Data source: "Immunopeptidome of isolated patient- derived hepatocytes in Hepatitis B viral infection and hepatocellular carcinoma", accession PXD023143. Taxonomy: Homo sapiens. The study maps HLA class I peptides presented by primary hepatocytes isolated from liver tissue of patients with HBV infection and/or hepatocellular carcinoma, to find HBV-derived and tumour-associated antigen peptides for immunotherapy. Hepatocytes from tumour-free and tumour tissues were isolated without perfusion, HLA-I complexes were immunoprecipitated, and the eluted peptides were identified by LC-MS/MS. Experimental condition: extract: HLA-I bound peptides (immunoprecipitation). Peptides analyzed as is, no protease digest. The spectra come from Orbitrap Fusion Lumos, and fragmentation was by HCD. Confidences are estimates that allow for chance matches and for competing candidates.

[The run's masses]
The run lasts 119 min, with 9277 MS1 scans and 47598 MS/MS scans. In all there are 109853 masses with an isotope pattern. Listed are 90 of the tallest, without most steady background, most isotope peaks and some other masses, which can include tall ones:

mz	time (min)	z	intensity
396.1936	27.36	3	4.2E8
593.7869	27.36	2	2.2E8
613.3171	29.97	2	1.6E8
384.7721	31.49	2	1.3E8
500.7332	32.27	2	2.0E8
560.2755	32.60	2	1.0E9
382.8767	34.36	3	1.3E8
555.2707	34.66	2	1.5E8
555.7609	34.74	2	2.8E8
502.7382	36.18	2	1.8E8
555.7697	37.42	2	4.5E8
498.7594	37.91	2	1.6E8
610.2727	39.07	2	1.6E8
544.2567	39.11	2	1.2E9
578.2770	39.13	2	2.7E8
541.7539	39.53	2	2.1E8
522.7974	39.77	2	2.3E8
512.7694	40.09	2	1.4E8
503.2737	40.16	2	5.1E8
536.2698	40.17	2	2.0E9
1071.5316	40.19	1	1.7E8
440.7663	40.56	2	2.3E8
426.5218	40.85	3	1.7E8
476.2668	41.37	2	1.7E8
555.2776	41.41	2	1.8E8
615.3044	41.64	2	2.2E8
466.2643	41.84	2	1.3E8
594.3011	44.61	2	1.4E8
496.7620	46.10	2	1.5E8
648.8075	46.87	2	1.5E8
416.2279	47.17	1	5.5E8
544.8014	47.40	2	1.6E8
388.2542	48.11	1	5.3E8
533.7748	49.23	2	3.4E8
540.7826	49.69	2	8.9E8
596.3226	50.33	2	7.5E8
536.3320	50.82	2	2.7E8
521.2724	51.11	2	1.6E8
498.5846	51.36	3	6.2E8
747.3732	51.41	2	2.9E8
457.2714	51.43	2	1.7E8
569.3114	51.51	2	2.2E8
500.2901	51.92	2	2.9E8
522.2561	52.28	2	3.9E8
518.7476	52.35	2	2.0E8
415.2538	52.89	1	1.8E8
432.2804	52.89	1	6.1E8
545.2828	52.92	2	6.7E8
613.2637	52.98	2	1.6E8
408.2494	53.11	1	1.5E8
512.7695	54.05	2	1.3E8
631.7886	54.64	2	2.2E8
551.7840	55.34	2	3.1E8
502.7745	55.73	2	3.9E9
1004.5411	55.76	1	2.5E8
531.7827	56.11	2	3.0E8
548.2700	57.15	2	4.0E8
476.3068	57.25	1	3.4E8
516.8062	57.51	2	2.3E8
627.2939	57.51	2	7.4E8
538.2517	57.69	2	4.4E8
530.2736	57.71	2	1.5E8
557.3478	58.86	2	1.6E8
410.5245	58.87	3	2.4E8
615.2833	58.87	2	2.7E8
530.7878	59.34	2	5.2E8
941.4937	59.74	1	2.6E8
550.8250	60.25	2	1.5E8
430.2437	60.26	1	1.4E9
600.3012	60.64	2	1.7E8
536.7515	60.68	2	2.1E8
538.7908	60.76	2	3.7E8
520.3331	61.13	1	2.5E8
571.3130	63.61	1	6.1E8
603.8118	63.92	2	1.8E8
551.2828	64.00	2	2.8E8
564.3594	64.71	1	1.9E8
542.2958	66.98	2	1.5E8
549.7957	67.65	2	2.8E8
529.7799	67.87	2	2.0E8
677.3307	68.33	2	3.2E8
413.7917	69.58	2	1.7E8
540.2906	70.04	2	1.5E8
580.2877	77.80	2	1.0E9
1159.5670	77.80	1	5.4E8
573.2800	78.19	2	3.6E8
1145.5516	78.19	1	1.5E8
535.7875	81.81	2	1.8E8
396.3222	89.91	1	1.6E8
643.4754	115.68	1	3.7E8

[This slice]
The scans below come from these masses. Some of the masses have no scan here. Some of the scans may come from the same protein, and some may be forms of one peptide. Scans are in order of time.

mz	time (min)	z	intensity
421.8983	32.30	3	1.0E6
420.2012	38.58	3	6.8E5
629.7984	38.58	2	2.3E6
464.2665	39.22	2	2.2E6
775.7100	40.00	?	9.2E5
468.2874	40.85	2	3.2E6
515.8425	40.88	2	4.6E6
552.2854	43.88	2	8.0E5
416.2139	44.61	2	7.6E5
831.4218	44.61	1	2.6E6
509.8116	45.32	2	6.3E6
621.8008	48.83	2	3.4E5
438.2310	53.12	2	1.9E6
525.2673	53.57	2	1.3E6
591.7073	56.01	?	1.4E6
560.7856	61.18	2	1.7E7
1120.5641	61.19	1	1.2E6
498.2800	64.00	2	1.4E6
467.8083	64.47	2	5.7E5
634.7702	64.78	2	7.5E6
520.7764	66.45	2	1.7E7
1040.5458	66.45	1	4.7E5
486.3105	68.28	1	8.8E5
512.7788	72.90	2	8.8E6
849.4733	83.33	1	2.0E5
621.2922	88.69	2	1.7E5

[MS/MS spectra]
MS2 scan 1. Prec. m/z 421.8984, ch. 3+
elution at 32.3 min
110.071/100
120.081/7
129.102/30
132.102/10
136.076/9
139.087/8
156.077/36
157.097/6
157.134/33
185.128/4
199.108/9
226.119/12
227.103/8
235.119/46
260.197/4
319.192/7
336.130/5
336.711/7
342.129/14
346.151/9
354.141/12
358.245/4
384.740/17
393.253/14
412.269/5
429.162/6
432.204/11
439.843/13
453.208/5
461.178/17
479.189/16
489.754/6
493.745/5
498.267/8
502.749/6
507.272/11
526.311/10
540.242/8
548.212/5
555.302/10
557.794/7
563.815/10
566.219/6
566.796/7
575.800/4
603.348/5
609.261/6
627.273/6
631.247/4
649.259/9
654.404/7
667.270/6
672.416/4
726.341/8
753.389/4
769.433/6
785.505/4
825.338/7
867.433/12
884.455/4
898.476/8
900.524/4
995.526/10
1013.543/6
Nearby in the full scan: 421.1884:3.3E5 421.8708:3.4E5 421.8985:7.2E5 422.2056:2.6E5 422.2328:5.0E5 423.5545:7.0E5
Annotation: y(1) = 132.102; y(2) = 260.197; y(6) = 672.416; y(6)(2+) = 336.711; y(7) = 785.505; y(7)(2+) = 393.253; y(8) = 900.524; y(10)(2+) = 563.815; b(2) = 235.119; b(4) = 479.189; b(9)(2+) = 502.749; b(10)(2+) = 566.796; y(7)-NH3(2+) = 384.740; y(10)-NH3(2+) = 555.302; b(3)-H2O = 346.151; b(4)-H2O = 461.178; b(9)-H2O(2+) = 493.745; b(10)-H2O(2+) = 557.794; PE-CO internal = 199.108; PE internal = 227.103; PED internal = 342.129; LRAA internal = 412.269; immonium H = 110.071
ID: HPEDLRAANKL 99%

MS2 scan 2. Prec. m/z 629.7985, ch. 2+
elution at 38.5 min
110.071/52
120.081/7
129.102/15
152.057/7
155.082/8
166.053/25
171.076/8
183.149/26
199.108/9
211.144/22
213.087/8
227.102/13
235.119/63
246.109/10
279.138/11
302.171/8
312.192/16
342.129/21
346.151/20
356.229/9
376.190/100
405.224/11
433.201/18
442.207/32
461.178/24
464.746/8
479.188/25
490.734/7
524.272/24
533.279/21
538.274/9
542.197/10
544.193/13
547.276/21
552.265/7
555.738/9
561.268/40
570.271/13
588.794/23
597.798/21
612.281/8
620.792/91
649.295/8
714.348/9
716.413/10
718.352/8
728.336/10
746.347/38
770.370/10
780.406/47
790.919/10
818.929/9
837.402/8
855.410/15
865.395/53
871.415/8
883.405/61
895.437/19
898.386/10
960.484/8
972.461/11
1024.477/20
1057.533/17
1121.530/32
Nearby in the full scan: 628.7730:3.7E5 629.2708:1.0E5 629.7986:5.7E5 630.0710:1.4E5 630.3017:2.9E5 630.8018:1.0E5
Annotation: y(1) = 166.053; y(2) = 279.138; y(3) = 376.190; y(5) = 570.271; y(7) = 780.406; y(8) = 895.437; y(9) = 1024.477; y(10) = 1121.530; y(10)(2+) = 561.268; b(2) = 235.119; b(4) = 479.188; b(7) = 746.347; b(8) = 883.405; b(8)(2+) = 442.207; b(9)(2+) = 490.734; b(10)(2+) = 547.276; y(3)-CH4SO = 312.192; y(7)-CH4SO = 716.413; y(9)-CH4SO = 960.484; y(10)-CH4SO = 1057.533; y(10)-H2O(2+) = 552.265; b(3)-H2O = 346.151; b(4)-H2O = 461.178; b(7)-H2O = 728.336; b(8)-H2O = 865.395; b(8)-H2O(2+) = 433.201; b(10)-H2O(2+) = 538.274; a(7) = 718.352; a(8) = 855.410; prec-CH4SO(2+) = 597.798; prec-H2O(2+) = 620.792; PI-CO internal = 183.149; PE-CO internal = 199.108; PI internal = 211.144; DP internal = 213.087; PE internal = 227.102; PED internal = 342.129; PIGH internal = 405.224; immonium H = 110.071
ID: HPEDPIGHPIM[Oxidation] 99%

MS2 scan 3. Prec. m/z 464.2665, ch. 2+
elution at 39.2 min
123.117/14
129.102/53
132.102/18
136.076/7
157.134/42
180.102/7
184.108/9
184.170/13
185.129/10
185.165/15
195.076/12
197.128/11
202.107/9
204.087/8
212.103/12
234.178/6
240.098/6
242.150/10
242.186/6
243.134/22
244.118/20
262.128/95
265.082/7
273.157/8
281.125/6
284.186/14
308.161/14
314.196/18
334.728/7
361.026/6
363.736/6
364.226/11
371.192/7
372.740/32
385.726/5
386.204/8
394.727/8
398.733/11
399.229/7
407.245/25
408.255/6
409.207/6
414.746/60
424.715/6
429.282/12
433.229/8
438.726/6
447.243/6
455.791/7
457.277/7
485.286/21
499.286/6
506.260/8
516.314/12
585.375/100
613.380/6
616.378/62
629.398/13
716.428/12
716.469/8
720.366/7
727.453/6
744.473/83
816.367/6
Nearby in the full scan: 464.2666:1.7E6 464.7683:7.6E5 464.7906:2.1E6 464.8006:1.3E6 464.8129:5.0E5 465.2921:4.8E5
Annotation: y(1) = 132.102; y(4) = 516.314; y(5) = 629.398; y(6) = 716.428; y(7)(2+) = 407.245; b(2) = 212.103; y(2)-H2O = 242.150; y(2)-NH3 = 243.134; y(3)-NH3 = 371.192; y(4)-NH3 = 499.286; y(7)-NH3(2+) = 398.733; b(2)-NH3 = 195.076; b(3)-H2O = 281.125; a(2) = 184.108
ID: NPSLKQQL 99%

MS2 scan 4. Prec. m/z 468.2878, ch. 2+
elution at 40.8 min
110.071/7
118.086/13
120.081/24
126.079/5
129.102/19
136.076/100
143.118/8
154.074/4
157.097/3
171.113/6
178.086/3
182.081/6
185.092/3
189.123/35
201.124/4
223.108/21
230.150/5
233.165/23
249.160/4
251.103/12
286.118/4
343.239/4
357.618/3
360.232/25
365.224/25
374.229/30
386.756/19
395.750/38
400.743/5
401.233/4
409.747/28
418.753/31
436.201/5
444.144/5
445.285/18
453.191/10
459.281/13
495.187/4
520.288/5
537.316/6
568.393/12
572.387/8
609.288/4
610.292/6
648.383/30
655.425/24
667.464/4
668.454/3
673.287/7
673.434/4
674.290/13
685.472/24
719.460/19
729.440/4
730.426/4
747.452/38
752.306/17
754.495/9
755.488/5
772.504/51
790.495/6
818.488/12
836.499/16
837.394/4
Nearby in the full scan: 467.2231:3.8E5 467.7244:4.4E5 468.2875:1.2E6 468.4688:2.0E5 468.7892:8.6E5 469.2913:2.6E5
Annotation: y(1) = 118.086; y(2) = 189.123; y(5) = 572.387; y(6) = 685.472; y(6)(2+) = 343.239; y(7) = 772.504; y(7)(2+) = 386.756; b(2) = 251.103; b(4) = 520.288; b(5) = 648.383; b(6) = 747.452; b(6)(2+) = 374.229; b(7) = 818.488; b(7)(2+) = 409.747; y(2)-H2O = 171.113; y(7)-H2O = 754.495; b(6)-H2O = 729.440; b(6)-NH3 = 730.426; b(6)-H2O(2+) = 365.224; b(7)-H2O(2+) = 400.743; b(7)-NH3(2+) = 401.233; a(2) = 223.108; a(6) = 719.460; a(7) = 790.495; prec-H2O(2+) = 459.281; SL internal = 201.124; immonium Y = 136.076
ID: YSLRKVAV 99%

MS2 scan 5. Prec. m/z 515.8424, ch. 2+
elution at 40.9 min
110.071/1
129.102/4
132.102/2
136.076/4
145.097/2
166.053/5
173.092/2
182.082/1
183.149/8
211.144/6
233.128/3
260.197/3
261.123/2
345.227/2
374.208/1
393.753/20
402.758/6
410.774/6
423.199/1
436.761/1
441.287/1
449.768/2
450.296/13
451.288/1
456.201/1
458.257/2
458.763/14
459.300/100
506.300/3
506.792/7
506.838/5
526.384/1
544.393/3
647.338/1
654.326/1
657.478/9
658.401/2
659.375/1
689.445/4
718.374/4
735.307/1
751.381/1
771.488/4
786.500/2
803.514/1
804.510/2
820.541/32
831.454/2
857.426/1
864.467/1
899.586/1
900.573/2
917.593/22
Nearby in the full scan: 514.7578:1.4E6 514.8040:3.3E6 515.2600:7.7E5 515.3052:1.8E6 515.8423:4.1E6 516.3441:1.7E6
Annotation: y(1) = 132.102; y(2) = 260.197; y(4) = 544.393; y(5) = 657.478; y(6) = 820.541; y(6)(2+) = 410.774; y(7) = 917.593; y(7)(2+) = 459.300; b(2) = 211.144; b(3) = 374.208; b(6) = 771.488; b(7) = 899.586; b(7)(2+) = 450.296; y(4)-H2O = 526.384; y(6)-NH3 = 803.514; y(7)-NH3 = 900.573; b(7)-H2O(2+) = 441.287; a(2) = 183.149; prec-H2O(2+) = 506.838; PY-CO internal = 233.128; PY internal = 261.123; PYLRK internal = 658.401; PYLRKK internal = 786.500; immonium Y = 136.076
ID: LPYLRKKL 99%

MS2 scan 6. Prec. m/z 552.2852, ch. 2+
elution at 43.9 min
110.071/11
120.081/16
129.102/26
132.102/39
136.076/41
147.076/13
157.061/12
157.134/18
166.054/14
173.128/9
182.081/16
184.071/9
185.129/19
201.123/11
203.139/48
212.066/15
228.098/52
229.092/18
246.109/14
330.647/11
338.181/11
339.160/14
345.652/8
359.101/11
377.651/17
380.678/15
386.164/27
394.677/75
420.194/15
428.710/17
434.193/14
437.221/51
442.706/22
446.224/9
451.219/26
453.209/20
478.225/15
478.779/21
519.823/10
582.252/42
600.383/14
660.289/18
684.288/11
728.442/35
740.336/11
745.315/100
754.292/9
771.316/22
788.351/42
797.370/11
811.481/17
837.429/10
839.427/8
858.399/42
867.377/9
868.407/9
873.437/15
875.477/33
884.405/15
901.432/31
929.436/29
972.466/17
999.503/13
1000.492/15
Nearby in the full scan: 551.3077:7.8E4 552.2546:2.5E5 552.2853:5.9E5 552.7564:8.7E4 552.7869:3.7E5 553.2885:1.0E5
Annotation: y(1) = 132.102; y(2) = 203.139; y(5) = 600.383; y(6) = 728.442; y(7) = 875.477; b(2) = 229.092; b(5) = 660.289; b(5)(2+) = 330.647; b(6) = 788.351; b(6)(2+) = 394.677; b(7) = 901.432; b(7)(2+) = 451.219; b(8) = 972.466; y(2)-H2O = 185.129; y(7)-CH4SO = 811.481; b(2)-NH3 = 212.066; b(3)-NH3 = 359.101; b(6)-NH3 = 771.316; b(6)-NH3(2+) = 386.164; b(7)-CH4SO = 837.429; b(7)-NH3 = 884.405; b(7)-NH3(2+) = 442.706; b(8)-NH3(2+) = 478.225; a(7) = 873.437
ID: NNM[Oxidation]QRQLAL 99%

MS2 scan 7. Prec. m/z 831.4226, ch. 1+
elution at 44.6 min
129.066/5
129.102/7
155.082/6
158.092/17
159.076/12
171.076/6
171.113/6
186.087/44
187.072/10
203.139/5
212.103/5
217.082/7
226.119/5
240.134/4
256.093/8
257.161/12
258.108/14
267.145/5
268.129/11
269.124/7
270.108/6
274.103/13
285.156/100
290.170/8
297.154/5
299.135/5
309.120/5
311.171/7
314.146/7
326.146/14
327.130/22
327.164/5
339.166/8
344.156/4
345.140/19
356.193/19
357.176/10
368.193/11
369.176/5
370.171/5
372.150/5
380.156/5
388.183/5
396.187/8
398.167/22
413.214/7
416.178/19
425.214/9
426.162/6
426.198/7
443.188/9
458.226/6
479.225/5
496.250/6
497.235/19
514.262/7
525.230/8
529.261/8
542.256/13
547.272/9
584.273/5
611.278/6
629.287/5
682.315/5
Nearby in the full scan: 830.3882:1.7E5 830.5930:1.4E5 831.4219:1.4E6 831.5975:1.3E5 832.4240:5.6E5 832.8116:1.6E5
Annotation: y(2) = 203.139; y(3) = 290.170; y(6) = 547.272; b(2) = 186.087; b(3) = 285.156; b(4) = 356.193; b(5) = 413.214; b(6) = 542.256; b(7) = 629.287; y(5)-H2O = 458.226; y(6)-H2O = 529.261; b(4)-NH3 = 339.166; b(5)-NH3 = 396.187; b(6)-NH3 = 525.230; b(7)-H2O = 611.278; b(8)-H2O = 682.315; a(2) = 158.092; a(3) = 257.161; a(6) = 514.262; AG internal = 129.066; SA internal = 159.076; AV internal = 171.113; GE internal = 187.072; ES internal = 217.082; GES-H2O internal = 256.093; AGE internal = 258.108; GES internal = 274.103; AGES internal = 345.140; VAGE internal = 357.176
ID: NAVAGESAL 99%

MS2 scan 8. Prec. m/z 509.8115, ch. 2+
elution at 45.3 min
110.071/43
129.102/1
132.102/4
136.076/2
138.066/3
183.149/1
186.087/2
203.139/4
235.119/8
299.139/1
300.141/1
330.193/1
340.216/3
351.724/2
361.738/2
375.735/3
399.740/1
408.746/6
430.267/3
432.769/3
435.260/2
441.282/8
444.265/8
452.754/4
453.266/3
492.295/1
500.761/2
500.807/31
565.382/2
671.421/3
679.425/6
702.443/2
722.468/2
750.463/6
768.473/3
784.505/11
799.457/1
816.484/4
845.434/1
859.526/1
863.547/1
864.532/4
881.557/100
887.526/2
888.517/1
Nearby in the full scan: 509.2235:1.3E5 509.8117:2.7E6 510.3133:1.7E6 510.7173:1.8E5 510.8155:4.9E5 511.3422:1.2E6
Annotation: y(1) = 132.102; y(2) = 203.139; y(6) = 671.421; y(7) = 784.505; y(8) = 881.557; y(8)(2+) = 441.282; b(2) = 235.119; b(6) = 702.443; b(6)(2+) = 351.724; b(7) = 816.484; b(7)(2+) = 408.746; b(8) = 887.526; b(8)(2+) = 444.265; y(8)-NH3 = 864.532; y(8)-NH3(2+) = 432.769; b(3)-H2O = 330.193; b(7)-NH3 = 799.457; b(7)-H2O(2+) = 399.740; b(8)-H2O(2+) = 435.260; a(8) = 859.526; prec-H2O(2+) = 500.807; NA internal = 186.087; PIRVV internal = 565.382; PIRVVN internal = 679.425; immonium H = 110.071
ID: HPIRVVNAL 99%

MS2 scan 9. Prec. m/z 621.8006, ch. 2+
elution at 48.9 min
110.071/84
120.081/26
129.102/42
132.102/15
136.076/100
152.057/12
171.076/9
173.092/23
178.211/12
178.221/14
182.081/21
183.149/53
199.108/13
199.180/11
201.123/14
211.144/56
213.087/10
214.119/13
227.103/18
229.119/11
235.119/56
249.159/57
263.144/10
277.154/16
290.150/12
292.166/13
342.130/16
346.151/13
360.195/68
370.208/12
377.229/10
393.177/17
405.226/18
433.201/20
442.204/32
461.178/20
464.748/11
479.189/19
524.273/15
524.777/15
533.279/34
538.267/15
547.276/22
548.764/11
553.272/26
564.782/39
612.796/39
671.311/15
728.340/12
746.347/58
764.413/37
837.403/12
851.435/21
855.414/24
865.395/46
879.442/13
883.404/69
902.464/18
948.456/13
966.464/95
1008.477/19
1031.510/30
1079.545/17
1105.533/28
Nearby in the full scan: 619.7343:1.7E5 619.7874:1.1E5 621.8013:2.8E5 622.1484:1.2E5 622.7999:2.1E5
Relative to scan 2, this peptide measures about 16.00 Da lighter. The peaks in common include scan 2's b(2), b(4), b(7), b(8), b(8)(2+) and b(10)(2+). Shifted by that mass: scan 2's y(2) to 263.144, y(3) to 360.195, y(7) to 764.413, y(8) to 879.442, y(9) to 1008.477.
Annotation: y(2) = 263.144; y(3) = 360.195; y(7) = 764.413; y(8) = 879.442; y(9) = 1008.477; y(10) = 1105.533; y(10)(2+) = 553.272; b(2) = 235.119; b(4) = 479.189; b(7) = 746.347; b(8) = 883.404; b(8)(2+) = 442.204; b(10)(2+) = 547.276; b(3)-H2O = 346.151; b(4)-H2O = 461.178; b(6)-H2O = 671.311; b(7)-H2O = 728.340; b(8)-H2O = 865.395; b(8)-H2O(2+) = 433.201; b(10)-H2O(2+) = 538.267; a(8) = 855.414; prec-H2O(2+) = 612.796; PI-CO internal = 183.149; PE-CO internal = 199.108; PI internal = 211.144; DP internal = 213.087; PE internal = 227.103; PED internal = 342.130; PIGH internal = 405.226; immonium H = 110.071
ID: HPEDPIGHPIM 99%

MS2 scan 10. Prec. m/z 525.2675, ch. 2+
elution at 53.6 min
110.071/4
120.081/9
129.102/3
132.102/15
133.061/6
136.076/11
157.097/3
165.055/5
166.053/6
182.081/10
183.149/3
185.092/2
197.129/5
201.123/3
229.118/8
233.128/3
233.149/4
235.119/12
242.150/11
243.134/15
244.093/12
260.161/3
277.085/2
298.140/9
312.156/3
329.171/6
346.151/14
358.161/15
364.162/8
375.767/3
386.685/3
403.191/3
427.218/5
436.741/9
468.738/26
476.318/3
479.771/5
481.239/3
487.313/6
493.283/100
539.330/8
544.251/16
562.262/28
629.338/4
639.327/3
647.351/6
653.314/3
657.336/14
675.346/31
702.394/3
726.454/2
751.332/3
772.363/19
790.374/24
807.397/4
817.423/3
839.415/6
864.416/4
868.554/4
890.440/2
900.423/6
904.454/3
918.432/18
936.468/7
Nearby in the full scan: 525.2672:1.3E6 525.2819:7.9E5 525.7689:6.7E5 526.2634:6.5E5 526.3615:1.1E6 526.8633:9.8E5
Annotation: y(1) = 132.102; y(2) = 260.161; b(2) = 235.119; b(3) = 364.162; b(5) = 562.262; b(6) = 675.346; b(7) = 790.374; b(8) = 918.432; y(2)-H2O = 242.150; y(2)-NH3 = 243.134; y(3)-NH3 = 358.161; b(3)-H2O = 346.151; b(5)-H2O = 544.251; b(6)-H2O = 657.336; b(6)-H2O(2+) = 329.171; b(7)-H2O = 772.363; b(7)-H2O(2+) = 386.685; b(8)-H2O = 900.423; a(6) = 647.351; a(8) = 890.440; LD-CO internal = 201.123; LD internal = 229.118; DQ internal = 244.093; PTLD internal = 427.218; PEPTLD internal = 653.314; immonium H = 110.071
ID: HPEPTLDQL 99%

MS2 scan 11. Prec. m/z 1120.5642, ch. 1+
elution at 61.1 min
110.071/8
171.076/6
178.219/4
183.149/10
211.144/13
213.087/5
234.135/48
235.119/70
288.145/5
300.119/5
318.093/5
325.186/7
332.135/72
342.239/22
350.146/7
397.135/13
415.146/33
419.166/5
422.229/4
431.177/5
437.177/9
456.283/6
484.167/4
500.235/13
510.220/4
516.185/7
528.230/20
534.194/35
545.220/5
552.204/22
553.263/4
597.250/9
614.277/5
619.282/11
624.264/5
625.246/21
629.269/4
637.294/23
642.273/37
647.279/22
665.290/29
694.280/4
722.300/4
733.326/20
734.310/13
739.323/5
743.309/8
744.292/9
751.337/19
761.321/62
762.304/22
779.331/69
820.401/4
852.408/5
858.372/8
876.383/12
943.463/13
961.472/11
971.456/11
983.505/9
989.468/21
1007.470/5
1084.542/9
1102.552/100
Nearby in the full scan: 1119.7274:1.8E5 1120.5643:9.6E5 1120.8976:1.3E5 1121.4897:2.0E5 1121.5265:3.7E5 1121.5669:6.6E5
Annotation: y(3) = 342.239; y(4) = 456.283; y(9) = 983.505; b(2) = 235.119; b(3) = 350.146; b(4) = 437.177; b(5) = 552.204; b(6) = 665.290; b(7) = 779.331; b(8) = 876.383; b(9) = 989.468; b(5)-H2O = 534.194; b(6)-H2O = 647.279; b(7)-H2O = 761.321; b(7)-NH3 = 762.304; b(8)-H2O = 858.372; b(9)-H2O = 971.456; a(6) = 637.294; a(7) = 751.337; a(9) = 961.472; prec-H2O = 1102.552; PI-CO internal = 183.149; PI internal = 211.144; PD internal = 213.087; PDS internal = 300.119; DSD internal = 318.093; LNP internal = 325.186; PDSD internal = 415.146; DSDL internal = 431.177; PDSDL internal = 528.230; PDSDLN internal = 642.273; immonium H = 110.071
ID: HPDSDLNPIL 99%

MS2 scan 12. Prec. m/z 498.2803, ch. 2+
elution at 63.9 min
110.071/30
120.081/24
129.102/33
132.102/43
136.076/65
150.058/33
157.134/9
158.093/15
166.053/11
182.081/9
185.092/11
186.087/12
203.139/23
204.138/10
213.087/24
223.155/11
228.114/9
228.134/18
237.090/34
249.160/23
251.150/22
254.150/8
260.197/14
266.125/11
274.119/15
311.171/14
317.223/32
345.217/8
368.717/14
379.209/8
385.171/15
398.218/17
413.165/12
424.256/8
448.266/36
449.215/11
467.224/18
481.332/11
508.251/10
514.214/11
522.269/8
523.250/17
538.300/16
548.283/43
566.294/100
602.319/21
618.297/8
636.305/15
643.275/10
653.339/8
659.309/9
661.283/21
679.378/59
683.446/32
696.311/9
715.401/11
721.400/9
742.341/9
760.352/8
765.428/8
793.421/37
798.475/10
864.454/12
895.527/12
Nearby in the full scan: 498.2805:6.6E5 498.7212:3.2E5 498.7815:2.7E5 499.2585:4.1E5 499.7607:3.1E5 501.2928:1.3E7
Annotation: y(1) = 132.102; y(2) = 203.139; b(2) = 251.150; b(4) = 467.224; b(5) = 566.294; b(6) = 679.378; b(7) = 793.421; b(8) = 864.454; b(4)-H2O = 449.215; b(5)-H2O = 548.283; a(2) = 223.155; a(5) = 538.300; a(7) = 765.428; immonium H = 110.071
ID: HIDTVINAL 95%

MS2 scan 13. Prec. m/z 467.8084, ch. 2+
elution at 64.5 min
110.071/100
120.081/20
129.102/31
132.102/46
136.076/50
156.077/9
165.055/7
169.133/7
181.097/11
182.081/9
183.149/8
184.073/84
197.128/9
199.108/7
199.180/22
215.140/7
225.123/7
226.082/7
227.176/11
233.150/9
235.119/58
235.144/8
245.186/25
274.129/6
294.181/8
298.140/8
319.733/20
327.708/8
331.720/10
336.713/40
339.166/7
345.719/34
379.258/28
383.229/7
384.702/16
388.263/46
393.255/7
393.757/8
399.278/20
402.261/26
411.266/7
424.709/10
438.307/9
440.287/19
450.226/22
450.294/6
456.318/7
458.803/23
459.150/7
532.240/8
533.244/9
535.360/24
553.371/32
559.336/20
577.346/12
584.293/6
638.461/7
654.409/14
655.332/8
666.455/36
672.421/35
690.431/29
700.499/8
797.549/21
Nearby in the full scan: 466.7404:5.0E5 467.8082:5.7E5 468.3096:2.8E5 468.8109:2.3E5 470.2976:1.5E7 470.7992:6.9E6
Annotation: y(1) = 132.102; y(2) = 245.186; y(6) = 700.499; y(7) = 797.549; y(7)(2+) = 399.278; b(2) = 235.119; b(5) = 577.346; b(6) = 690.431; b(6)(2+) = 345.719; b(7)(2+) = 402.261; y(2)-H2O = 227.176; b(5)-H2O = 559.336; b(6)-H2O = 672.421; b(6)-H2O(2+) = 336.713; b(7)-H2O(2+) = 393.255; prec-H2O(2+) = 458.803; PT-H2O internal = 181.097; TL-H2O internal = 197.128; PT internal = 199.108; TL internal = 215.140; PTLK internal = 440.287; TLKL internal = 456.318; PTLKL internal = 553.371; PTLKLI internal = 666.455; immonium H = 110.071
ID: HPTLKLIL 90%; alternatively PHLKTLIL 10%

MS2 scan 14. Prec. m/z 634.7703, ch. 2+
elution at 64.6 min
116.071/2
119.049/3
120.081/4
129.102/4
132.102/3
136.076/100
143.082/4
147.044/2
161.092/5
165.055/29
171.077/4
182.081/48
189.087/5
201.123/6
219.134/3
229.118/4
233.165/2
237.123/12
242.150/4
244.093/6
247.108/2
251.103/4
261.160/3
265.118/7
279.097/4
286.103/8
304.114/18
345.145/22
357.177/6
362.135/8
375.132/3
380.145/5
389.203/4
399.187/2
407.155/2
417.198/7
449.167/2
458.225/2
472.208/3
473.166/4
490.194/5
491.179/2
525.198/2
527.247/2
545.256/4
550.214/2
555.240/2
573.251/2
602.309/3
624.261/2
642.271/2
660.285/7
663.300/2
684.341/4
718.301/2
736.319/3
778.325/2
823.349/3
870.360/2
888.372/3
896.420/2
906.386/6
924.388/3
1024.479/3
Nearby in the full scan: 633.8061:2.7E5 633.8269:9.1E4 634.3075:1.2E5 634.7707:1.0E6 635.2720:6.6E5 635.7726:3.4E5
Annotation: y(1) = 182.081; y(2) = 345.145; b(2) = 189.087; b(3) = 304.114; b(4) = 417.198; b(5) = 545.256; b(6) = 660.285; b(7) = 823.349; b(8) = 924.388; b(2)-H2O = 171.077; b(3)-H2O = 286.103; b(4)-H2O = 399.187; b(5)-H2O = 527.247; b(6)-H2O = 642.271; b(8)-H2O = 906.386; a(2) = 161.092; a(4) = 389.203; DL-CO internal = 201.123; DL internal = 229.118; YT-CO internal = 237.123; LQ internal = 242.150; QD internal = 244.093; YT-H2O internal = 247.108; DY-CO internal = 251.103; YT internal = 265.118; DY internal = 279.097; DLQ internal = 357.177; DYT-H2O internal = 362.135; DYT internal = 380.145; QDY internal = 407.155; TDLQ internal = 458.225; immonium Y = 136.076
ID: STDLQDYTYY 99%

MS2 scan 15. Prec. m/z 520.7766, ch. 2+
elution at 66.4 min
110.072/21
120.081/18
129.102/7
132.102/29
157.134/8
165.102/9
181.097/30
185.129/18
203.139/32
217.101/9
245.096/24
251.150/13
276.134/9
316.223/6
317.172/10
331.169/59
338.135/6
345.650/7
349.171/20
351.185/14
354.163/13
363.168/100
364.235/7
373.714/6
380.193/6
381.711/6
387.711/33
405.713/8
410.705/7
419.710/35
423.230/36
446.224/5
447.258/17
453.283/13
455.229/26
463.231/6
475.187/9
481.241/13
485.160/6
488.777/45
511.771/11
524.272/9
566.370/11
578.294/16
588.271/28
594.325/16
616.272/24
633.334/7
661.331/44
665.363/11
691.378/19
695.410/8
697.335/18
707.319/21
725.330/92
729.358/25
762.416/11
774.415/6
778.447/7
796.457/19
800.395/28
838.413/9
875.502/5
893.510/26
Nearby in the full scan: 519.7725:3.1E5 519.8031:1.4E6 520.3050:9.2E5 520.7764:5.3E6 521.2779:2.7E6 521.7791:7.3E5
Annotation: y(1) = 132.102; y(2) = 203.139; y(3) = 316.223; y(4) = 453.283; y(5) = 566.370; y(6) = 695.410; y(7) = 796.457; y(8) = 893.510; y(8)(2+) = 447.258; b(2) = 245.096; b(4) = 475.187; b(5) = 588.271; b(6) = 725.330; b(6)(2+) = 363.168; b(7) = 838.413; b(7)(2+) = 419.710; b(8)(2+) = 455.229; y(2)-H2O = 185.129; y(7)-H2O = 778.447; y(8)-H2O = 875.502; b(2)-CH4SO = 181.097; b(5)-CH4SO = 524.272; b(6)-CH4SO = 661.331; b(6)-H2O = 707.319; b(6)-H2O(2+) = 354.163; b(7)-CH4SO = 774.415; b(7)-H2O(2+) = 410.705; b(8)-H2O(2+) = 446.224; a(2) = 217.101; a(6) = 697.335; prec-CH4SO(2+) = 488.777; prec-H2O(2+) = 511.771; LH internal = 251.150; LHI internal = 364.235; ELH internal = 380.193; TELH internal = 481.241; PTELH internal = 578.294; PTELHI internal = 691.378; immonium H = 110.072
ID: M[Oxidation]PTELHIAL 99%

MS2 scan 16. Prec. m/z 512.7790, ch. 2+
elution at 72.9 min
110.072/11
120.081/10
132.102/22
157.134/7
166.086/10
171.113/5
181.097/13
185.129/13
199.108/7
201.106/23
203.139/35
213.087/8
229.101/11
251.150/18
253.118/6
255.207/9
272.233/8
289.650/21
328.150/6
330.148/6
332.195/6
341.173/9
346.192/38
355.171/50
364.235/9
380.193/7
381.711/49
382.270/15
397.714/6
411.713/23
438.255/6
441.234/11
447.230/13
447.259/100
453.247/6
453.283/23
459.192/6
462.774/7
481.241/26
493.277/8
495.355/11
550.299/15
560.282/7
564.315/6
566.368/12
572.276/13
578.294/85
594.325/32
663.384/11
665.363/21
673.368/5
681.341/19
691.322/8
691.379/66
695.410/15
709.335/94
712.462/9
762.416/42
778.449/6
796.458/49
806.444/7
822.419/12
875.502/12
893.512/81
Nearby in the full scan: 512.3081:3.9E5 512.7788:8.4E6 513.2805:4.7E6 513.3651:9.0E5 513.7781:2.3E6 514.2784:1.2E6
Against scan 15, the neutral mass is about 16.00 Da lighter. The peaks in common include scan 15's y(1), y(2), y(4), y(5), y(6), y(7), y(8) and y(8)(2+). Moved by the same mass, divided by the ion's charge: that scan's b(2) to 229.101, b(4) to 459.192, b(5) to 572.276, b(6) to 709.335, b(6)(2+) to 355.171.
Annotation: y(1) = 132.102; y(2) = 203.139; y(4) = 453.283; y(5) = 566.368; y(6) = 695.410; y(7) = 796.458; y(8) = 893.512; y(8)(2+) = 447.259; b(2) = 229.101; b(3) = 330.148; b(4) = 459.192; b(5) = 572.276; b(6) = 709.335; b(6)(2+) = 355.171; b(7) = 822.419; b(7)(2+) = 411.713; b(8)(2+) = 447.230; y(2)-H2O = 185.129; y(7)-H2O = 778.449; y(8)-H2O = 875.502; y(8)-H2O(2+) = 438.255; b(6)-H2O = 691.322; a(2) = 201.106; a(6) = 681.341; PT-CO internal = 171.113; PT-H2O internal = 181.097; PT internal = 199.108; LH internal = 251.150; PTE internal = 328.150; LHI internal = 364.235; ELH internal = 380.193; PTEL internal = 441.234; TELH internal = 481.241; ELHI internal = 493.277; PTELH internal = 578.294; PTELHI internal = 691.379; immonium H = 110.072
ID: MPTELHIAL 99%

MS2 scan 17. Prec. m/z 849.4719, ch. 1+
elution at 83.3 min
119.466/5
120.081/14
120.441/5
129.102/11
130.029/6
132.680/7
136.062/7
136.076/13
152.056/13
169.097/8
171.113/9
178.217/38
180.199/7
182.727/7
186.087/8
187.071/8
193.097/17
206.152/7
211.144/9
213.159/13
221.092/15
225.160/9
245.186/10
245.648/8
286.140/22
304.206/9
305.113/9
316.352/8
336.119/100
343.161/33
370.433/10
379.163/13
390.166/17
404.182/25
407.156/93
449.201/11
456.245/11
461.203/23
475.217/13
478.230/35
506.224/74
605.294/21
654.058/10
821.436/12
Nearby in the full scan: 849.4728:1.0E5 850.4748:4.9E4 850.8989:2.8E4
Annotation: y(2) = 245.186; b(2) = 221.092; b(3) = 336.119; b(4) = 407.156; b(5) = 506.224; b(6) = 605.294; a(2) = 193.097; a(4) = 379.163; a(5) = 478.230; AV internal = 171.113; DA internal = 187.071; VL internal = 213.159; DAV internal = 286.140; YDAV internal = 449.201; immonium Y = 136.076
ID: GYDAVVLL 98%

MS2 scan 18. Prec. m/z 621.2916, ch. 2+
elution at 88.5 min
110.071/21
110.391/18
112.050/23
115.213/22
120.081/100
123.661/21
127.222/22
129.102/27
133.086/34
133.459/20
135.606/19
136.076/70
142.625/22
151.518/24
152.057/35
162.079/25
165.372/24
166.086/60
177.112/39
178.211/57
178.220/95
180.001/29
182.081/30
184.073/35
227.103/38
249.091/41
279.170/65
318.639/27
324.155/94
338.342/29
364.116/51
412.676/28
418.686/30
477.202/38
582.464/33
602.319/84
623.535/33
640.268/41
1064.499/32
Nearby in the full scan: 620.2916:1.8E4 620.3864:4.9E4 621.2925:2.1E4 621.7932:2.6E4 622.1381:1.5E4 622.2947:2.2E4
Annotation: y(1) = 166.086; y(2) = 279.170; y(5) = 602.319; b(2) = 249.091; b(3) = 364.116; b(4) = 477.202; b(5) = 640.268; PPE internal = 324.155; immonium F = 120.081; immonium Y = 136.076
ID: M[Oxidation]TDLYPPELF 99%

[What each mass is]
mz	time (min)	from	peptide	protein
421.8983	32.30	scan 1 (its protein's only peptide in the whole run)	HPEDLRAANKL	GGA1 (rests on one peptide)
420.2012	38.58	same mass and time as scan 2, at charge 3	HPEDPIGHPIM[Oxidation]	AOX1
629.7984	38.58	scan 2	HPEDPIGHPIM[Oxidation]	AOX1
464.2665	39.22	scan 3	NPSLKQQL	ATP5MC1 (or a close relative)
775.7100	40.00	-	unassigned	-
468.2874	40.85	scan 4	YSLRKVAV	AOX1
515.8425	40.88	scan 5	LPYLRKKL	AOX1
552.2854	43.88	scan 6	NNM[Oxidation]QRQLAL	IPO5
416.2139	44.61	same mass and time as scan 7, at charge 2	NAVAGESAL	IPO5
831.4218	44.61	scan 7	NAVAGESAL	IPO5
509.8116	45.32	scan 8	HPIRVVNAL	ARMH3
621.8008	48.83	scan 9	HPEDPIGHPIM	AOX1
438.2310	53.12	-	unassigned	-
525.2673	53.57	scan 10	HPEPTLDQL	AOX1
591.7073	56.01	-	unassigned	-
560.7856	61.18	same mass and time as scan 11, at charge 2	HPDSDLNPIL	AOX1
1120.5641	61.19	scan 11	HPDSDLNPIL	AOX1
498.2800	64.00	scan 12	HIDTVINAL	AP2A1
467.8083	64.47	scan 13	HPTLKLIL	YTHDC2
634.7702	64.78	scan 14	STDLQDYTYY	AP2A1 (or a close relative)
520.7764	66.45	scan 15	M[Oxidation]PTELHIAL	AOX1
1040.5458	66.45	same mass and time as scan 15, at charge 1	M[Oxidation]PTELHIAL	AOX1
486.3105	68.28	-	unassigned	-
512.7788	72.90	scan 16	MPTELHIAL	AOX1
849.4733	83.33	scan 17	GYDAVVLL	ARMH3
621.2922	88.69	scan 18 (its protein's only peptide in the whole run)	M[Oxidation]TDLYPPELF	SURF2 (rests on one peptide)

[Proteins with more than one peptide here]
- Scans 2, 4, 5, 9, 10, 11, 15 and 16: 6 peptides of Aldehyde oxidase (AOX1, Q06278). These scans cover residues 28-35, 132-140, 363-372, 575-585, 986-993 and 1244-1252 of its 1338 residues.
- Scans 6 and 7: 2 peptides of Importin-5 (IPO5, O00410). These scans cover residues 272-280 and 335-343 of its 1097 residues.
- Scans 8 and 17: 2 peptides of Armadillo-like helical domain-containing protein 3 (ARMH3, Q5T2E6). These scans cover residues 93-101 and 206-213 of its 689 residues.
- Scans 12 and 14: 2 peptides of AP-2 complex subunit alpha-1 (AP2A1, O95782). These scans cover residues 241-250 and 369-377 of its 977 residues. 1 of the peptides could also come from a close relative.